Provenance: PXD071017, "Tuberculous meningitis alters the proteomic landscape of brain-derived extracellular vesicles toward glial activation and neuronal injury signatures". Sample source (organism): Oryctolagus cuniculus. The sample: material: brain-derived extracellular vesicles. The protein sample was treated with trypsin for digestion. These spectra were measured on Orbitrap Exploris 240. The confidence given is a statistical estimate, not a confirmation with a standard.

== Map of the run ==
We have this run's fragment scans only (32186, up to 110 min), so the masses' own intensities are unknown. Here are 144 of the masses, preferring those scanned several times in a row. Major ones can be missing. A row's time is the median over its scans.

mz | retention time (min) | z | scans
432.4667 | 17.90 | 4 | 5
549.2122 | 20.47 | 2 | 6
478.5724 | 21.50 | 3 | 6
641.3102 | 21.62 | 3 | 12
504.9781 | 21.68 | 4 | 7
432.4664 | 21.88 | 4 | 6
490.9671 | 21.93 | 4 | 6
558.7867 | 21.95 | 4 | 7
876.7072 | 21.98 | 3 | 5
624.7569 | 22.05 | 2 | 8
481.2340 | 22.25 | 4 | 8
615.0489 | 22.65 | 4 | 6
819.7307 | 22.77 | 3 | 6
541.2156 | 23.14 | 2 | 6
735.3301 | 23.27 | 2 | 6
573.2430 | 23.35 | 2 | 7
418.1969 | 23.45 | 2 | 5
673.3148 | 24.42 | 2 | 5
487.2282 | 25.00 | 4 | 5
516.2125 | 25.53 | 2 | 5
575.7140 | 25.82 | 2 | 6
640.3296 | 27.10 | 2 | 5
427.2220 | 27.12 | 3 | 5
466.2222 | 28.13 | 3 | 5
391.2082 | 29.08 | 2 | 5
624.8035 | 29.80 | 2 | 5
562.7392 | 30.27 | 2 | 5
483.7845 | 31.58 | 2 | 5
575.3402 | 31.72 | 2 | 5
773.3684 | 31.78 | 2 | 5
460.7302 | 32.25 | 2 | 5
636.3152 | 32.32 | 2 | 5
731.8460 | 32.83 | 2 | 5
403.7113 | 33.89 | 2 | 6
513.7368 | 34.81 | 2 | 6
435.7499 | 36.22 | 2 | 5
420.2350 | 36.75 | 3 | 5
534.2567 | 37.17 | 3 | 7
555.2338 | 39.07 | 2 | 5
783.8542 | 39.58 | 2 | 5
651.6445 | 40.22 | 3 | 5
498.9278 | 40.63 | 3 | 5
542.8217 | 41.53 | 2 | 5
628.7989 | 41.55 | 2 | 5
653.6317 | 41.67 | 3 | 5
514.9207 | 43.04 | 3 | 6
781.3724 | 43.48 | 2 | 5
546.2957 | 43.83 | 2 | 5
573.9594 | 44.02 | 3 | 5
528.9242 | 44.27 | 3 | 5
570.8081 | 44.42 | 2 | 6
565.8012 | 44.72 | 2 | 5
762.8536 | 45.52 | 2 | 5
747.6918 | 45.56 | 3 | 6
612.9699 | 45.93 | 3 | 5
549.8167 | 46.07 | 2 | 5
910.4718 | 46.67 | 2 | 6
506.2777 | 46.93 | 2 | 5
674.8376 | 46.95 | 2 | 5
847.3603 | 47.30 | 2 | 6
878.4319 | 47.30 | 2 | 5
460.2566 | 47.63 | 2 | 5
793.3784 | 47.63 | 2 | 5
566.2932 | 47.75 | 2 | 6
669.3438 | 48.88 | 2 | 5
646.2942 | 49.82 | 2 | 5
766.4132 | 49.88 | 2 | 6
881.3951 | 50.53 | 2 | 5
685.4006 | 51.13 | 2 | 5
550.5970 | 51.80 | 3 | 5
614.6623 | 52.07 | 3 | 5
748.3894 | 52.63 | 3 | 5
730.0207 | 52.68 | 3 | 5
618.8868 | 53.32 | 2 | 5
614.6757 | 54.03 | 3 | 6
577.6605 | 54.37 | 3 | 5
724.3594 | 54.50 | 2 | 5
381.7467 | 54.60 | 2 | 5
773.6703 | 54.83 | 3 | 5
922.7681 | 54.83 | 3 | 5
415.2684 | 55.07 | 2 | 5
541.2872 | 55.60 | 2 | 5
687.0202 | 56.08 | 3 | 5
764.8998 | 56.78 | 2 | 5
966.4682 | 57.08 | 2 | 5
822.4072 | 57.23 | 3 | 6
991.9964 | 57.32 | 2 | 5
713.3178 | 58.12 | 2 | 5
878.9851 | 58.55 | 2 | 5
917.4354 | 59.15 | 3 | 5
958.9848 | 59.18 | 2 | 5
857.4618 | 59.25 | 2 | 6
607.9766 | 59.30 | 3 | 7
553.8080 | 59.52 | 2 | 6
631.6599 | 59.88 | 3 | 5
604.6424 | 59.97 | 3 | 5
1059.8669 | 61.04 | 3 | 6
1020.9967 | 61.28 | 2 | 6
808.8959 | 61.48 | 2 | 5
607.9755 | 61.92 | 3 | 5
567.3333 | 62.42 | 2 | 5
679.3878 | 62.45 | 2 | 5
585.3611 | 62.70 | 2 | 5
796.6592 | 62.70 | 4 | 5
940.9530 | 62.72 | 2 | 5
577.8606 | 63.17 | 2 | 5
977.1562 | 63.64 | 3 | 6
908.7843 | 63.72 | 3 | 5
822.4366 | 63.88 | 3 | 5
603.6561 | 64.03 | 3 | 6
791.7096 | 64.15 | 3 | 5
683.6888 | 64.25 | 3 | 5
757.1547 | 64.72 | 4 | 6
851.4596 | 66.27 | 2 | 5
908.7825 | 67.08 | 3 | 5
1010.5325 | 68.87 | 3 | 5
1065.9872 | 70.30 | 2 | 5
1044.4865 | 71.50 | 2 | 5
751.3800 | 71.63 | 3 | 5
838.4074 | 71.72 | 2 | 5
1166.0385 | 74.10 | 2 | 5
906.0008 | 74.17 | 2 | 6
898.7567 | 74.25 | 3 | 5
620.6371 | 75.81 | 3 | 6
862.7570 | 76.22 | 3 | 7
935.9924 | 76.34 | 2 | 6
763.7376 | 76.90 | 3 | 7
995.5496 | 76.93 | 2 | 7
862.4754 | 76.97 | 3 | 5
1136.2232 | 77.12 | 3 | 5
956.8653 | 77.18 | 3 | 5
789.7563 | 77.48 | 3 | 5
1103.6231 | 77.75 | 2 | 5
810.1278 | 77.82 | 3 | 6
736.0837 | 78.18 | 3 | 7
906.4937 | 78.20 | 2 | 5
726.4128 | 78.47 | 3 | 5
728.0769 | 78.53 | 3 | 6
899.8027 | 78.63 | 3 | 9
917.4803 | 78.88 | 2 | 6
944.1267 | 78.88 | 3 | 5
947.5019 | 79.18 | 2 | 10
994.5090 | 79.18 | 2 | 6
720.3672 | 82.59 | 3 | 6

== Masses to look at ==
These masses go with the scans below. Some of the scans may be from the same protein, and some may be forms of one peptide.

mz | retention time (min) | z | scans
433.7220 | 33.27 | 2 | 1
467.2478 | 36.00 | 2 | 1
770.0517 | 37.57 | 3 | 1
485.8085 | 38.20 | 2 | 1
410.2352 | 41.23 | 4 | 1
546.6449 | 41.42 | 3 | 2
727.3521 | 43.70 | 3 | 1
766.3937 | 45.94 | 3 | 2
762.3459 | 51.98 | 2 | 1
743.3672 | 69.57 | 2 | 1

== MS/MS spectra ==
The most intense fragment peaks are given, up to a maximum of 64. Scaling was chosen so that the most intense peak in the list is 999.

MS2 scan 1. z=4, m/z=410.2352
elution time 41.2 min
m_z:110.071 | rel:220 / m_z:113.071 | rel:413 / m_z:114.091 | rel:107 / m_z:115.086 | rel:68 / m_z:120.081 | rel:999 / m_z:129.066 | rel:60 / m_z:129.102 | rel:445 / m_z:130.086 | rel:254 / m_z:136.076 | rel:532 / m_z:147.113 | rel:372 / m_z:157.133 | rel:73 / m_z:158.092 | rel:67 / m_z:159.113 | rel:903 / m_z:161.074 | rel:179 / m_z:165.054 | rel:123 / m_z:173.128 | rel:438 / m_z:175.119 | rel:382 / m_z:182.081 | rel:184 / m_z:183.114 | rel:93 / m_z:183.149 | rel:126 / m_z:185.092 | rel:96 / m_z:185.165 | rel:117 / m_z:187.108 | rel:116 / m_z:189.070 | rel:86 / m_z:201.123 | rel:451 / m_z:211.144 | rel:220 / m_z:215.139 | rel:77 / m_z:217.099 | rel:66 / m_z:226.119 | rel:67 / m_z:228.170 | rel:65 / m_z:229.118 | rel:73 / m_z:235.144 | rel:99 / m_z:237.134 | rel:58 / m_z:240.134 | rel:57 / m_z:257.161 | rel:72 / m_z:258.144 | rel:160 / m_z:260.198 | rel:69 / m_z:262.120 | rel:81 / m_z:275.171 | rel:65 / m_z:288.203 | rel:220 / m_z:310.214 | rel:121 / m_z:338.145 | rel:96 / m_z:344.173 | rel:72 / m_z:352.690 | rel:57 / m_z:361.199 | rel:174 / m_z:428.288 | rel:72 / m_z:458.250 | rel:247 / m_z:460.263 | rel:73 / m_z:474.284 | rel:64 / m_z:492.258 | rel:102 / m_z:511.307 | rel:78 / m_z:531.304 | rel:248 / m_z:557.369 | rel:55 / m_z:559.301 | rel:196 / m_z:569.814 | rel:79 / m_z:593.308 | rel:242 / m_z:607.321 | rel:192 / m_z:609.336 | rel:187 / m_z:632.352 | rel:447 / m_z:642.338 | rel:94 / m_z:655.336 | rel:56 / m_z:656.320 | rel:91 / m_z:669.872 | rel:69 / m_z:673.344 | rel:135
Interpreted peaks: 159.113 a(2); 129.102 y(1)-H2O; 147.113 y(1); 130.086 y(1)-NH3; 110.071 imm. H; 258.144 y(2)-NH3; 187.108 b(2); 569.814 y(10)²⁺; 257.161 y(2)-H2O; 669.872 y(12)²⁺; 275.171 y(2)
Ranked matches:
#1 SVISLDGDKLVHVQK - firm

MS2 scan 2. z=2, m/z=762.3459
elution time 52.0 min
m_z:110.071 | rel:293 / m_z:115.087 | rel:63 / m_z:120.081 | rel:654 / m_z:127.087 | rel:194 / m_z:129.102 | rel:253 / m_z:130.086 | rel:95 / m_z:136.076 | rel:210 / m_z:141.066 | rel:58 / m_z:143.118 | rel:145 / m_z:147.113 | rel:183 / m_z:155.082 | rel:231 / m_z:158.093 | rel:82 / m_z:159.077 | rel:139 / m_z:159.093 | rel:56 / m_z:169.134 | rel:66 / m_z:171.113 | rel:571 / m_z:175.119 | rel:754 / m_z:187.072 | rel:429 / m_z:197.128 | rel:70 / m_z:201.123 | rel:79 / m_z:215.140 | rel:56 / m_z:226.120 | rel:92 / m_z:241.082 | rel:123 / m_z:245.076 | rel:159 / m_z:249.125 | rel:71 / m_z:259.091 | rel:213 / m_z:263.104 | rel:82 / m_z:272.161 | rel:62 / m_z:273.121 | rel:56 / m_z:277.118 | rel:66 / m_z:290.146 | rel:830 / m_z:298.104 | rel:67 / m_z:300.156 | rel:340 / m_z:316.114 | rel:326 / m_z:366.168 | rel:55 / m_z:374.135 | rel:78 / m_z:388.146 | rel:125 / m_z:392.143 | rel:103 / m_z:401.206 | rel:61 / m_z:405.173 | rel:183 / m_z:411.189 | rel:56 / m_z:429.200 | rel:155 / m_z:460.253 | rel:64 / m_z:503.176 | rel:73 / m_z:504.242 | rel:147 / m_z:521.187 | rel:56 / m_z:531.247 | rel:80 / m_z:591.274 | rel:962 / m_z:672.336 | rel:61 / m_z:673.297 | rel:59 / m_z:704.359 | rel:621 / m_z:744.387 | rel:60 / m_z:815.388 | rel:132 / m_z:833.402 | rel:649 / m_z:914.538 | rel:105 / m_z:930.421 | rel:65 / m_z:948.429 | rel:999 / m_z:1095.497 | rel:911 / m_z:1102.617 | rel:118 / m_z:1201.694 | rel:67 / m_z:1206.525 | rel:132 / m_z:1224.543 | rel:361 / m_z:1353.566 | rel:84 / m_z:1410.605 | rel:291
Interpreted peaks: 948.429 y(8); 591.274 y(5); 1095.497 y(9); 290.146 y(2); 175.119 y(1); 120.081 imm. F; 833.402 y(7); 704.359 y(6); 171.113 b(2); 187.072 internal GE; 1224.543 y(10); 300.156 b(3); 316.114 internal GEE; 1410.605 y(12); 259.091 internal EE; 405.173 y(3); 245.076 internal DE; 429.200 b(4); 504.242 y(4); 143.118 a(2); 159.077 internal GE-CO; 815.388 y(7)-H2O; 1206.525 y(10)-H2O; 388.146 y(3)-NH3; 241.082 internal EE-H2O; 392.143 internal EFD; 263.104 internal FD; 158.093 y(1)-NH3; 201.123 internal IS; 374.135 internal EFD-H2O; 249.125 internal EF-CO; 298.104 internal GEE-H2O; 277.118 internal EF; 930.421 y(8)-H2O; 272.161 a(3); 401.206 a(4); 521.187 internal EEFD; 411.189 b(4)-H2O; 273.121 y(2)-NH3
Ranked matches:
#1 LGEEFDEISVDDR - firm

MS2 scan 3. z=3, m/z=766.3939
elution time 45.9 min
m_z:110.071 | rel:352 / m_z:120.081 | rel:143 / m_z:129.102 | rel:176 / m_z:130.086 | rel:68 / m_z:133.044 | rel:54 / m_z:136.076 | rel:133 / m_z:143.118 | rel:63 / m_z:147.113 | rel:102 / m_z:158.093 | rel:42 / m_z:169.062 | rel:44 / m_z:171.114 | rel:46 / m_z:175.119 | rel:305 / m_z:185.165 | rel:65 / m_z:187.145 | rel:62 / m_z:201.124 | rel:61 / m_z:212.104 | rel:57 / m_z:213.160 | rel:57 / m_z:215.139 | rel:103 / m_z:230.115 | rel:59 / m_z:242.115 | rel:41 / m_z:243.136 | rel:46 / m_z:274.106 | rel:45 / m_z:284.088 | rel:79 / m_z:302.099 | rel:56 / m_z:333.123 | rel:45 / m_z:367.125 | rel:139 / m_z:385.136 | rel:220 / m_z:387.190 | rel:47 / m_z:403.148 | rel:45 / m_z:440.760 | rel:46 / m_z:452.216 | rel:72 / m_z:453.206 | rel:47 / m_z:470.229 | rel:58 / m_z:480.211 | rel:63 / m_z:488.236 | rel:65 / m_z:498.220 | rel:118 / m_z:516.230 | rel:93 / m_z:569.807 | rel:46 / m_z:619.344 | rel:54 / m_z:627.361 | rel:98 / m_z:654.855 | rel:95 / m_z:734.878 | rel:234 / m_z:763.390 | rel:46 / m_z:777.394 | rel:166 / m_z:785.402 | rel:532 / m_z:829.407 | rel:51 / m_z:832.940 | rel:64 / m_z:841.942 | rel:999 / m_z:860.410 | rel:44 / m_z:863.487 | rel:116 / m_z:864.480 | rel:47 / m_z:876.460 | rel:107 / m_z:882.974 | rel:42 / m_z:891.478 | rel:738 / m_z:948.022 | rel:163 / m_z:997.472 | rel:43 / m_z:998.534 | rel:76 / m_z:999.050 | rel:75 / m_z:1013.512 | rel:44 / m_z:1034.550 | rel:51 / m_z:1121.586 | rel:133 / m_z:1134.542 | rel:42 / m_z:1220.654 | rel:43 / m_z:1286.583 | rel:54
Interpreted peaks: 841.942 y(15)²⁺; 891.478 y(16)²⁺; 785.402 y(14)²⁺; 175.119 y(1); 734.878 y(13)²⁺; 385.136 b(4)-H2O; 948.022 y(17)²⁺; 1121.586 y(10)-NH3; 498.220 b(5)-H2O; 863.487 y(7)-NH3; 215.139 internal TL; 627.361 y(5); 654.855 y(12)²⁺; 516.230 b(5); 284.088 b(3)-H2O; 998.534 y(18)²⁺; 185.165 internal LV-CO; 488.236 a(5); 832.940 y(15)-H2O²⁺; 143.118 internal AV-CO; 187.145 internal TL-CO; 212.104 internal NP; 213.160 internal LV; 302.099 b(3); 133.044 imm. C(cam); 619.344 y(11)²⁺; 1034.550 y(9)-NH3; 387.190 internal GDTL; 569.807 y(10)²⁺; 440.760 y(7)²⁺; 171.114 internal AV; 274.106 a(3); 403.148 b(4); 333.123 internal TC[Carbamidomethyl]A; 169.062 b(2)-H2O; 1220.654 y(11)-NH3; 158.093 y(1)-NH3; 882.974 y(16)-NH3²⁺
Ranked matches:
#1 EGDTLVLTC[Carbamidomethyl]AVSGNPRPNQIR - firm

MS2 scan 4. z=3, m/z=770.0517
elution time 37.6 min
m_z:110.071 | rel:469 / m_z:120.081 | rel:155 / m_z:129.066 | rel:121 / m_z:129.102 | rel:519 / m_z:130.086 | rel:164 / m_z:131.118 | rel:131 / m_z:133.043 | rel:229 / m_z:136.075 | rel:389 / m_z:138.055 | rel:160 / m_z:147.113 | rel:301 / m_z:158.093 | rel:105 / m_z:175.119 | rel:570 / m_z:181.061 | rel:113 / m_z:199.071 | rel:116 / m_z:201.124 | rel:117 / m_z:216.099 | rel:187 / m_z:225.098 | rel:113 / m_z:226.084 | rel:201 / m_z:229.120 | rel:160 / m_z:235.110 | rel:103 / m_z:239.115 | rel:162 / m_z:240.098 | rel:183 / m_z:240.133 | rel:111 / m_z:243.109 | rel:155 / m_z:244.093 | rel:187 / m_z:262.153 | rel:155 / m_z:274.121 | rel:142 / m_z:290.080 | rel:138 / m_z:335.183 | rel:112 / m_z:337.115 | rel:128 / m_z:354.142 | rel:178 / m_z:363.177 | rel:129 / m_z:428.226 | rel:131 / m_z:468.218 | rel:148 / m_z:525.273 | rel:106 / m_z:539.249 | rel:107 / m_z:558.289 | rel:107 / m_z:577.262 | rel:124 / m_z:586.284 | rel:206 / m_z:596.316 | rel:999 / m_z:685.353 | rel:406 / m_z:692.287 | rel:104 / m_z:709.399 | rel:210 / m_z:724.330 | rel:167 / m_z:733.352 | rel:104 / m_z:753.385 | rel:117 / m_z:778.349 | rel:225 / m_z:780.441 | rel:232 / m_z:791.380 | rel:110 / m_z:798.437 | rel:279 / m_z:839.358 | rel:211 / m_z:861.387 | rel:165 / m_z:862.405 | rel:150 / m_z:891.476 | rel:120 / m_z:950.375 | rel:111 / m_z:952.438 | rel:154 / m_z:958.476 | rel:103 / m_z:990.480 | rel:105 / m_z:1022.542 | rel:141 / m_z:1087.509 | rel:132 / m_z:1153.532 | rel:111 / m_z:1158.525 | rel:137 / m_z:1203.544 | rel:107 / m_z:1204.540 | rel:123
Interpreted peaks: 596.316 y(6); 129.102 y(1)-H2O; 110.071 imm. H; 685.353 b(7); 147.113 y(1); 798.437 b(8); 780.441 y(8); 133.043 imm. C(cam); 709.399 y(7); 586.284 b(6); 130.086 y(1)-NH3; 1022.542 y(10); 1087.509 b(10); 428.226 y(4); 363.177 internal PAGH; 891.476 y(9)-NH3; 558.289 a(6); 958.476 b(9)
Ranked matches:
#1 KDDGGIVIC[Carbamidomethyl]EAQNQALPAGHSK - firm

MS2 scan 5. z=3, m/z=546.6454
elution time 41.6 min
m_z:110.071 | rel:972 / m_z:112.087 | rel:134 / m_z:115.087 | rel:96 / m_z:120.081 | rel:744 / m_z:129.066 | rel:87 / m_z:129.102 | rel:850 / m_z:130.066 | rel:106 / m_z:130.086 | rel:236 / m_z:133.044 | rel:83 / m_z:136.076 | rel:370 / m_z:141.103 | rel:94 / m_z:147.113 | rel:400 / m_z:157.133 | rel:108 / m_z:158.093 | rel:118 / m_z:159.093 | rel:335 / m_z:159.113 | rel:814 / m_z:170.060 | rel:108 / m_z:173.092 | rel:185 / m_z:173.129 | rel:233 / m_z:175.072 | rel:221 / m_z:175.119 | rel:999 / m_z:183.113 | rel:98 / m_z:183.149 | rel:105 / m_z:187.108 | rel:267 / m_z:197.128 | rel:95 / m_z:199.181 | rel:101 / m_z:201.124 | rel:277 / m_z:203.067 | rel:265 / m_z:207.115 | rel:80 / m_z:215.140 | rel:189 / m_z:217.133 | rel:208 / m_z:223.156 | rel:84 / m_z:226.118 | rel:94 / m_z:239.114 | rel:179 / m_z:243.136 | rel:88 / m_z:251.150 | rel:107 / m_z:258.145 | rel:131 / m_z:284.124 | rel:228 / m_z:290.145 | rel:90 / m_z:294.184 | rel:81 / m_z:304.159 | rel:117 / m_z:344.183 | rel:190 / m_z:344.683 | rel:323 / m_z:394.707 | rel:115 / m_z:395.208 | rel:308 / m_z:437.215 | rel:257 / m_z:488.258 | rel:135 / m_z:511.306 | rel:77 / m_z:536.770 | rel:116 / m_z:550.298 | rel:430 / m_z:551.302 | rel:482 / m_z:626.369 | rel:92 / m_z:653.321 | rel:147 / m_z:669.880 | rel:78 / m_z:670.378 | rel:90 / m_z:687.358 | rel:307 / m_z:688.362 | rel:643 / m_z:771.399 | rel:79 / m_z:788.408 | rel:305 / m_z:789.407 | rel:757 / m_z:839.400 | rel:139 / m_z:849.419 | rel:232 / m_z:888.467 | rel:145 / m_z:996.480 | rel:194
Same neutral mass as scan 1, at another charge and at about the same time. Recurring here: that scan's b(2), y(1) and y(12)²⁺.
Interpreted peaks: 110.071 imm. H; 129.102 y(1)-H2O; 159.113 a(2); 147.113 y(1); 187.108 b(2); 130.086 y(1)-NH3; 258.145 y(2)-NH3; 670.378 y(12)²⁺+i; 669.880 y(12)²⁺; 511.306 y(4)
Ranked matches:
#1 SVISLDGDKLVHVQK - good
Likely interfering peptide: DSVTHLFDR, 2+, precursor 545.27. Ions: 175.119 y(1); 203.067 b(2); 290.145 y(2); 437.215 y(3); 550.298 y(4); 653.321 b(6); 687.358 y(5); 788.408 y(6)

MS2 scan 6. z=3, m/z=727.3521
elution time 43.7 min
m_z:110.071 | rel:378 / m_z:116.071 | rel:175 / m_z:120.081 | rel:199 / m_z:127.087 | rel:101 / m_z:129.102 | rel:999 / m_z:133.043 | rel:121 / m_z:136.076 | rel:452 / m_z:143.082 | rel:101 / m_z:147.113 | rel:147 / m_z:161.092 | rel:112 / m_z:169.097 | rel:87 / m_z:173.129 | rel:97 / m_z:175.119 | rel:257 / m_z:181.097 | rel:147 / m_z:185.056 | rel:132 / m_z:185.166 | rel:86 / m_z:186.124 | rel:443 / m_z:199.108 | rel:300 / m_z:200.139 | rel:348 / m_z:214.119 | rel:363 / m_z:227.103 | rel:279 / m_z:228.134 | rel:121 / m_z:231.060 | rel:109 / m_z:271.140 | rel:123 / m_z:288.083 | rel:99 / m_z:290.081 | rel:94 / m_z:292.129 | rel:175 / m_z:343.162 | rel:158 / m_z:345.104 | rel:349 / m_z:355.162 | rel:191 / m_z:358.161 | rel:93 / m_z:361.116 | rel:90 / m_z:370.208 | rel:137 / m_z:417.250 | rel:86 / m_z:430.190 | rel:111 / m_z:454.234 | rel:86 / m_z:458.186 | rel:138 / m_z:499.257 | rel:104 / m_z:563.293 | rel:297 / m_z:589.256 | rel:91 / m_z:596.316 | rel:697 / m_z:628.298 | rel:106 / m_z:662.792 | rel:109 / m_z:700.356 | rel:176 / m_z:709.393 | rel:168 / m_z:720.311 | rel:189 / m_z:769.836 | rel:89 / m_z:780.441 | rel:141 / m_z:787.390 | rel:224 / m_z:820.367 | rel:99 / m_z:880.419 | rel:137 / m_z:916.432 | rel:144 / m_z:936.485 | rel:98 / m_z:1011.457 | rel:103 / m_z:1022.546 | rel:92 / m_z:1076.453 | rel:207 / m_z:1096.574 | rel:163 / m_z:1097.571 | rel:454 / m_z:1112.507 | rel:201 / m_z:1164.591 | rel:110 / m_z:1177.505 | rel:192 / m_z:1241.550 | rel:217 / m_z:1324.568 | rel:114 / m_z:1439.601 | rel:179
Against scan 4, this peptide measures about 128.10 Da lighter. Recurring here: that scan's y(1), y(6), y(7), y(8) and y(10). Moved by the same mass: that scan's b(6) to 458.186 (b(5) here).
Interpreted peaks: 129.102 y(1)-H2O; 596.316 y(6); 110.071 imm. H; 345.104 b(4); 709.393 y(7); 147.113 y(1); 780.441 y(8); 458.186 b(5); 133.043 imm. C(cam); 430.190 a(5); 231.060 b(2); 499.257 y(5); 288.083 b(3); 1022.546 y(10)
Ranked matches:
#1 DDGGIVIC[Carbamidomethyl]EAQNQALPAGHSK - firm
Likely interfering peptide: STPEQTVDFTC[Carbamidomethyl]ESHGFSPR, 3+, precursor 727.99. Ions: 175.119 y(1); 563.293 y(5); 700.356 y(6); 787.390 y(7); 916.432 y(8); 1076.453 y(9); 1177.505 y(10); 1324.568 y(11); 1439.601 y(12)

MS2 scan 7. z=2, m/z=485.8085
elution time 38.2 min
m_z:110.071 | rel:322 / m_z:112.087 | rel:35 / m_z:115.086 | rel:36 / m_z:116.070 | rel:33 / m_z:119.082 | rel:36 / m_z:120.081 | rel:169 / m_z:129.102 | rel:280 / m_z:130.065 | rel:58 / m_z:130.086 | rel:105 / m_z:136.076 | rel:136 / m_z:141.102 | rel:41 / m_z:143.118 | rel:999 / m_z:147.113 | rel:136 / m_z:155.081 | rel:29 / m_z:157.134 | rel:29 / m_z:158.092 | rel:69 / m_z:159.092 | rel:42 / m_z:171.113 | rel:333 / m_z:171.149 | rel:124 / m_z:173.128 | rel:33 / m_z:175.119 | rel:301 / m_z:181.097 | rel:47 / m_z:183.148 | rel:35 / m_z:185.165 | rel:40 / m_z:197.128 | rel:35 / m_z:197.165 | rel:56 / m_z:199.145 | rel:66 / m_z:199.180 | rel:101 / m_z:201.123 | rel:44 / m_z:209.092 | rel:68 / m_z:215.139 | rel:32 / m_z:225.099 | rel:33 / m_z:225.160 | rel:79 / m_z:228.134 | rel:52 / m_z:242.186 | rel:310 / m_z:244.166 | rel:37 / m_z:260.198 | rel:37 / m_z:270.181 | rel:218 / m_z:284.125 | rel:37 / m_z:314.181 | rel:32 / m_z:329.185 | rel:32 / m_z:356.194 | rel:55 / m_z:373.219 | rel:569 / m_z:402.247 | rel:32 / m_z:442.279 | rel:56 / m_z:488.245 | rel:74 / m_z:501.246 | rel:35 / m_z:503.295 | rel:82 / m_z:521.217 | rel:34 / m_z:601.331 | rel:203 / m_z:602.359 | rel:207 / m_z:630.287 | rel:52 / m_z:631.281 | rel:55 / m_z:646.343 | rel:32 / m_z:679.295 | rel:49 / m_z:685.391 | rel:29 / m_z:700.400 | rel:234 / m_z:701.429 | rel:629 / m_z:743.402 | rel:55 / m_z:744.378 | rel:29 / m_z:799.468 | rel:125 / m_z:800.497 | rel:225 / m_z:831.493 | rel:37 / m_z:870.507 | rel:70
Interpreted peaks: 242.186 b(2); 175.119 y(1); 601.331 y(5); 225.160 b(2)-NH3; 158.092 y(1)-NH3; 112.087 imm. R-NH3
Ranked matches:
#1 KLKDPTLR - speculative

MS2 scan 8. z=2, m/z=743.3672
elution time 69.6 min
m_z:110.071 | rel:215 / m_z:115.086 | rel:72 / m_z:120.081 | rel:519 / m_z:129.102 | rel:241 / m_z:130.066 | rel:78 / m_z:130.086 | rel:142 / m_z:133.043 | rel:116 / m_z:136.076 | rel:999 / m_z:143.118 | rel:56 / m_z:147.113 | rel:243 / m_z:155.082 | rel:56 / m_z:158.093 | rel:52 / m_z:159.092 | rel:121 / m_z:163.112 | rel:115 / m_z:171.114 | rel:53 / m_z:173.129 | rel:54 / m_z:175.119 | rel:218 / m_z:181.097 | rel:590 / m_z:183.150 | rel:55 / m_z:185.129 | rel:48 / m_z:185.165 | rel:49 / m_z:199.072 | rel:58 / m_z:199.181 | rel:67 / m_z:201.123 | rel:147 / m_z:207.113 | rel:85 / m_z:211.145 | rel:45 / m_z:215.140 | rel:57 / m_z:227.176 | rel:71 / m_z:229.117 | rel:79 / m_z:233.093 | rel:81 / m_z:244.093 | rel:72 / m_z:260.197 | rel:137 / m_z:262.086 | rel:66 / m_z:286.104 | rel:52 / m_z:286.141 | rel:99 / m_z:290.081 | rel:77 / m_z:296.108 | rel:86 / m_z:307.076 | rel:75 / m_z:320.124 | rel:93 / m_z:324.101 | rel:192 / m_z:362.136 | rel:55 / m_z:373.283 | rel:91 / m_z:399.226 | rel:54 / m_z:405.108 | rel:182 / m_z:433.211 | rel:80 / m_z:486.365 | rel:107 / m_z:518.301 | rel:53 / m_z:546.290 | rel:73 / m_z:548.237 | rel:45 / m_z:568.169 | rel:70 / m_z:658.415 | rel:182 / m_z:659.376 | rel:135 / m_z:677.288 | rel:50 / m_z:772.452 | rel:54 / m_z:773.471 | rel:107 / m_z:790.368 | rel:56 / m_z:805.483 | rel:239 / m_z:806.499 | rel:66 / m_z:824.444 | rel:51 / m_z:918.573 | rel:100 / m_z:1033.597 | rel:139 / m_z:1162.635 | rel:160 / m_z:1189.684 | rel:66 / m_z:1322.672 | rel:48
Interpreted peaks: 136.076 imm. Y; 120.081 imm. F; 147.113 y(1); 129.102 y(1)-H2O; 805.483 y(7); 324.101 b(2); 405.108 internal C[Carbamidomethyl]ED; 658.415 y(6); 1162.635 y(10); 201.123 internal DL-CO; 130.086 y(1)-NH3; 1033.597 y(9); 260.197 y(2); 133.043 imm. C(cam); 486.365 y(4); 918.573 y(8); 286.141 internal GDL; 320.124 internal FGD; 373.283 y(3); 296.108 a(2); 433.211 internal DLFG; 229.117 internal DL; 290.081 internal C[Carbamidomethyl]E; 227.176 internal LL; 568.169 b(4); 199.181 internal LL-CO; 262.086 internal C[Carbamidomethyl]E-CO; 399.226 internal GDLL; 1322.672 y(11)
Ranked matches:
#1 YC[Carbamidomethyl]EDLFGDLLLK - firm

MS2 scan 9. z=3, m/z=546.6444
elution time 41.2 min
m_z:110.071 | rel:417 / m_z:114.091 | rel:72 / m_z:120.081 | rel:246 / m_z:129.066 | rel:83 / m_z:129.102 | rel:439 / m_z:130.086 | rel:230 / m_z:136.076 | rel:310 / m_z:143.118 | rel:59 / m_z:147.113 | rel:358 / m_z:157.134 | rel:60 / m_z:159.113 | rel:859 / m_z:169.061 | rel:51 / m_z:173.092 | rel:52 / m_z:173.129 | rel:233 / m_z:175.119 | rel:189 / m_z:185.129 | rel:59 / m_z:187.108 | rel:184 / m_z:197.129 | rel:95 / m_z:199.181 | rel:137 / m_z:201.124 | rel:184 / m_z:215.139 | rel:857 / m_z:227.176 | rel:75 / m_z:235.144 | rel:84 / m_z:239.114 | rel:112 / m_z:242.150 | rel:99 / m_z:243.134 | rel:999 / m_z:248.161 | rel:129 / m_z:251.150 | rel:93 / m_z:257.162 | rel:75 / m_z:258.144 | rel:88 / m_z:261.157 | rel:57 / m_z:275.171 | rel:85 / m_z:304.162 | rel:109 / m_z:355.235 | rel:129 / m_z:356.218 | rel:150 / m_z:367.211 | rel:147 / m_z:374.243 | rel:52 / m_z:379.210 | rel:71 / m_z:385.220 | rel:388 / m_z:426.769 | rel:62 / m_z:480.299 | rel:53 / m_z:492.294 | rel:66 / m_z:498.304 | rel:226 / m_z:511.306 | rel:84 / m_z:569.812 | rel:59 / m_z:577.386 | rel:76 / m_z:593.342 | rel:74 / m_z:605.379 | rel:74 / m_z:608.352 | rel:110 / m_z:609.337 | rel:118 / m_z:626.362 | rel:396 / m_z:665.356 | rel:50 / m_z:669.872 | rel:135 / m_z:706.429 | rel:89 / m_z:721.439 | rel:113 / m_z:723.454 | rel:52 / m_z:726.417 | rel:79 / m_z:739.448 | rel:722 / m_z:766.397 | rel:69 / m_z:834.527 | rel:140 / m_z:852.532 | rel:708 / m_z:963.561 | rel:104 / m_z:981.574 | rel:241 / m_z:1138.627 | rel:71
The same neutral mass as scan 1, at another charge and at about the same time. The peaks in common include scan 1's b(2), y(1), y(2), y(10)²⁺ and y(12)²⁺.
Interpreted peaks: 159.113 a(2); 129.102 y(1)-H2O; 110.071 imm. H; 626.362 y(11)²⁺; 147.113 y(1); 130.086 y(1)-NH3; 187.108 b(2); 834.527 y(7)-NH3; 669.872 y(12)²⁺; 706.429 y(6)-NH3; 258.144 y(2)-NH3; 275.171 y(2); 511.306 y(4); 726.417 y(13)²⁺; 257.162 y(2)-H2O; 593.342 y(5)-NH3; 1138.627 y(10); 569.812 y(10)²⁺; 374.243 y(3); 723.454 y(6)
Ranked matches:
#1 SVISLDGDKLVHVQK - firm

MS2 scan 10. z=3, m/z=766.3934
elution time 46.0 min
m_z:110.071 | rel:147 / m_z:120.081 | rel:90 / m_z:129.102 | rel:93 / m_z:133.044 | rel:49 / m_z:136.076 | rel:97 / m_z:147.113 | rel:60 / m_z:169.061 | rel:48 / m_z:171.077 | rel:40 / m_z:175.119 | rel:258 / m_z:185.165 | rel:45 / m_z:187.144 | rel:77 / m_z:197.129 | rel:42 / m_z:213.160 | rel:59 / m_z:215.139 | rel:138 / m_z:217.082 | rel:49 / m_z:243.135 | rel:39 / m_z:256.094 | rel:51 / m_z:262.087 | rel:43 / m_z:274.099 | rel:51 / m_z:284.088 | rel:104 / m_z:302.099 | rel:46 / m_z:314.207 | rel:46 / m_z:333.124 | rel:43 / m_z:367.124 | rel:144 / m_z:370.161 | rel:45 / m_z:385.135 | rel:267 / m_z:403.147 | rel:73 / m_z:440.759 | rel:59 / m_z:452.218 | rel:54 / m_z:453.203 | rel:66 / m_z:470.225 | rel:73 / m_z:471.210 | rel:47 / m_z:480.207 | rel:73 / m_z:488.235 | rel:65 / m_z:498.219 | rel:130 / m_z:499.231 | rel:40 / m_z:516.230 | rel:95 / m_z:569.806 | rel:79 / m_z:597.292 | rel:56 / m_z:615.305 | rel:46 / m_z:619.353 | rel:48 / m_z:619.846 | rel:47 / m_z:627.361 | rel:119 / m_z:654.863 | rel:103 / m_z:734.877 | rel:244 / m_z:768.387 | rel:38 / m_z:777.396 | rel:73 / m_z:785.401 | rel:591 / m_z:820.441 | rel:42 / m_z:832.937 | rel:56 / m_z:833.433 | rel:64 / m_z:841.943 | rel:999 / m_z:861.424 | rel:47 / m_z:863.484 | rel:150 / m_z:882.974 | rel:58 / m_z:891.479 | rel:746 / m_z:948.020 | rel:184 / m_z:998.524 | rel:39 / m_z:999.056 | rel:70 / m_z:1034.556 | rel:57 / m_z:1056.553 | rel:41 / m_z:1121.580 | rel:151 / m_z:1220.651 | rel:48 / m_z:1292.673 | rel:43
The same precursor as scan 3 and at about the same time. Shared peaks include scan 3's y(7)²⁺, y(10)²⁺, y(12)²⁺, y(13)²⁺, y(14)²⁺, y(15)²⁺, y(16)²⁺ and y(17)²⁺.
Interpreted peaks: 841.943 y(15)²⁺; 891.479 y(16)²⁺; 785.401 y(14)²⁺; 385.135 b(4)-H2O; 175.119 y(1); 734.877 y(13)²⁺; 948.020 y(17)²⁺; 1121.580 y(10)-NH3; 863.484 y(7)-NH3; 215.139 internal TL; 498.219 b(5)-H2O; 627.361 y(5); 284.088 b(3)-H2O; 654.863 y(12)²⁺; 516.230 b(5); 569.806 y(10)²⁺; 187.144 internal TL-CO; 403.147 b(4); 488.235 a(5); 833.433 y(15)-NH3²⁺; 213.160 internal LV; 440.759 y(7)²⁺; 882.974 y(16)-NH3²⁺; 1034.556 y(9)-NH3; 832.937 y(15)-H2O²⁺; 597.292 b(6)-H2O; 217.082 internal DT; 133.044 imm. C(cam); 1220.651 y(11)-NH3; 169.061 b(2)-H2O; 314.207 internal TLV; 615.305 b(6); 302.099 b(3); 185.165 internal LV-CO; 333.124 internal TC[Carbamidomethyl]A; 262.087 internal TC[Carbamidomethyl]; 197.129 internal TL-H2O
Ranked matches:
#1 EGDTLVLTC[Carbamidomethyl]AVSGNPRPNQIR - firm

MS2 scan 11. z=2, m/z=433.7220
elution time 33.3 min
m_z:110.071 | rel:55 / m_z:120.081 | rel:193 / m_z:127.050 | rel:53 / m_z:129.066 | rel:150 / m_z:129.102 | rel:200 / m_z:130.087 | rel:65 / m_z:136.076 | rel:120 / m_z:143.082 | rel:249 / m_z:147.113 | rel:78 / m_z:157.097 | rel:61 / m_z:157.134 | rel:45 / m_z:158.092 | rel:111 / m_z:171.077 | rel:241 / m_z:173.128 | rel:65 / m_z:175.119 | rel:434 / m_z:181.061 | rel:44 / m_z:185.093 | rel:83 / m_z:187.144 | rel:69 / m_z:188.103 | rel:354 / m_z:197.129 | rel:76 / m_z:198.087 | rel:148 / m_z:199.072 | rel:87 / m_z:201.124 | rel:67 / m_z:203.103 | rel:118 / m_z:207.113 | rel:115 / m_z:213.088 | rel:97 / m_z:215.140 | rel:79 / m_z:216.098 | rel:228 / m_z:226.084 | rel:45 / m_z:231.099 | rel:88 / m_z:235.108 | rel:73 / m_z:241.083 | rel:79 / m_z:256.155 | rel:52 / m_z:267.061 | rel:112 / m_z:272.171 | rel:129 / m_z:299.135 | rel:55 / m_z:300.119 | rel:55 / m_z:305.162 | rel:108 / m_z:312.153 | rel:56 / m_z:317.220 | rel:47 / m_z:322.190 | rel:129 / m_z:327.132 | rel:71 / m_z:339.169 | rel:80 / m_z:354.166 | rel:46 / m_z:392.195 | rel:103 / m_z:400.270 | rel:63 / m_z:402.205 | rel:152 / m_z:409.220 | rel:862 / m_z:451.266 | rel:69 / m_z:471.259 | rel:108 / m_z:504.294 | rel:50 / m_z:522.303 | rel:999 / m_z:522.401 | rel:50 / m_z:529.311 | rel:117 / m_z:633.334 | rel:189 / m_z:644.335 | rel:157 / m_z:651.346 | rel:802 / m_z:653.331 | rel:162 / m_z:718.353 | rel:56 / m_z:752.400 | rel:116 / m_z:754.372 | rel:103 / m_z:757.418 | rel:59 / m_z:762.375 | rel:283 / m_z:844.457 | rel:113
Interpreted peaks: 522.303 y(4); 409.220 y(3); 651.346 y(5); 175.119 y(1); 188.103 a(2); 216.098 b(2); 120.081 imm. F; 633.334 y(5)-H2O; 198.087 b(2)-H2O; 322.190 y(2); 203.103 internal TE-CO; 752.400 y(6); 207.113 internal SF-CO; 158.092 y(1)-NH3; 305.162 y(2)-NH3; 392.195 y(3)-NH3; 213.088 internal TE-H2O; 231.099 internal TE; 199.072 b(2)-NH3; 235.108 internal SF; 327.132 b(3)-H2O; 201.124 internal IS; 173.128 internal IS-CO; 504.294 y(4)-H2O
Ranked matches:
#1 NTEISFR - firm
Likely interfering peptide: QDLPSLDEKPR, 3+, precursor 433.23. Ions: 272.171 y(2); 400.270 y(3); 529.311 y(4); 644.335 y(5); 757.418 y(6); 844.457 y(7)

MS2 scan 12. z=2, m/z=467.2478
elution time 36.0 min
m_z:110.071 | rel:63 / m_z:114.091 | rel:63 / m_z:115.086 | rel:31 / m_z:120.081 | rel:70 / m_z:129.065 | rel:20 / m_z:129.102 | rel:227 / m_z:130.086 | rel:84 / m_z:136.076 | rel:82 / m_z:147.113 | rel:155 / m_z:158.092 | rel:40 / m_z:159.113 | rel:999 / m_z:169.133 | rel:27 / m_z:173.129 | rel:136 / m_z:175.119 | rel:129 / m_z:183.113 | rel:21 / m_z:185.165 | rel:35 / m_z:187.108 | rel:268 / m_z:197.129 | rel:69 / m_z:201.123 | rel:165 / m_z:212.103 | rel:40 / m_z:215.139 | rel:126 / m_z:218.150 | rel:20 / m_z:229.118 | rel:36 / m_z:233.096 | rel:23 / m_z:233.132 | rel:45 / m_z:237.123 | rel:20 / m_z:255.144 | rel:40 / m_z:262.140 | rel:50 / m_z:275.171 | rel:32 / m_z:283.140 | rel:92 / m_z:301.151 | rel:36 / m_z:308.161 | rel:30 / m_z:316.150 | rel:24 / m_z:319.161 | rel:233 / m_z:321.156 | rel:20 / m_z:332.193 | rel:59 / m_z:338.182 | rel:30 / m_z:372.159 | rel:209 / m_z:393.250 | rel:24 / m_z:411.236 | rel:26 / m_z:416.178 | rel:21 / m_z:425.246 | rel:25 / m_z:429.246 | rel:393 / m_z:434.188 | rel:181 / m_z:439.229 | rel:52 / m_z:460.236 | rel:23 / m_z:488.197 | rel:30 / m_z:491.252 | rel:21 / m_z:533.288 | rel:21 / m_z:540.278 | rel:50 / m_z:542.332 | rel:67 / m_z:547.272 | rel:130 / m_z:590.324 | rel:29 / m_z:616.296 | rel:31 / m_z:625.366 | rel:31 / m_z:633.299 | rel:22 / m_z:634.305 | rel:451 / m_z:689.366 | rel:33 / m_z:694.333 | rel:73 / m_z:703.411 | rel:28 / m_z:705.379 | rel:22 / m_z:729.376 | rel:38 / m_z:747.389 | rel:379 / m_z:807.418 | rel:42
Against scan 9, this peptide measures about 704.43 Da lighter. Shared peaks include that scan's b(2) and y(1). Moved by the same mass: scan 9's y(10) to 434.188 (y(4) here).
Interpreted peaks: 159.113 a(2); 634.305 y(6); 747.389 y(7); 187.108 b(2); 319.161 y(3); 129.102 y(1)-H2O; 434.188 y(4); 201.123 internal IS; 147.113 y(1); 173.129 internal IS-CO; 547.272 y(5); 130.086 y(1)-NH3; 262.140 y(2); 729.376 y(7)-H2O; 301.151 y(3)-H2O; 229.118 internal LD; 616.296 y(6)-H2O; 316.150 internal SLD; 183.113 internal IS-H2O; 416.178 y(4)-H2O
Ranked matches:
#1 SVISLDGDK - firm
Likely interfering peptide: ELM[Oxidation]IPGGAK, 2+, precursor 466.25. Ions: 218.150 y(2); 275.171 y(3); 332.193 y(4); 429.246 y(5); 542.332 y(6); 689.366 y(7)

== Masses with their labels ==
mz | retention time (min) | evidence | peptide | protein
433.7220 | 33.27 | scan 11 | NTEISFR | FABP7
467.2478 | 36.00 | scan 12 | SVISLDGDK | FABP7
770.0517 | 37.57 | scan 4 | KDDGGIVIC[Carbamidomethyl]EAQNQALPAGHSK | CADM4
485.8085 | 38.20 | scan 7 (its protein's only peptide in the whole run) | KLKDPTLR (only a guess) | NXF1, if the peptide is right (rests on one peptide)
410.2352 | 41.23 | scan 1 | SVISLDGDKLVHVQK | FABP7
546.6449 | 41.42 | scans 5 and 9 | SVISLDGDKLVHVQK | FABP7
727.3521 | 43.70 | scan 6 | DDGGIVIC[Carbamidomethyl]EAQNQALPAGHSK | CADM4
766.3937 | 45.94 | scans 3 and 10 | EGDTLVLTC[Carbamidomethyl]AVSGNPRPNQIR | CADM4
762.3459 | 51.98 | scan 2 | LGEEFDEISVDDR | FABP7
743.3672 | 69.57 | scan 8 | YC[Carbamidomethyl]EDLFGDLLLK | PLCB4

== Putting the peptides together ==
- Scans 1, 2, 5, 9, 11 and 12: 4 peptides of Fatty acid binding protein 7 (FABP7, G1SFJ8). These scans cover residues 85-104 and 108-122 of its 157 residues.
- Scans 3, 4, 6 and 10: 3 peptides of Cell adhesion molecule 4 (CADM4, A0A5F9DC67). These scans cover residues 184-205 and 230-250 of its 381 residues.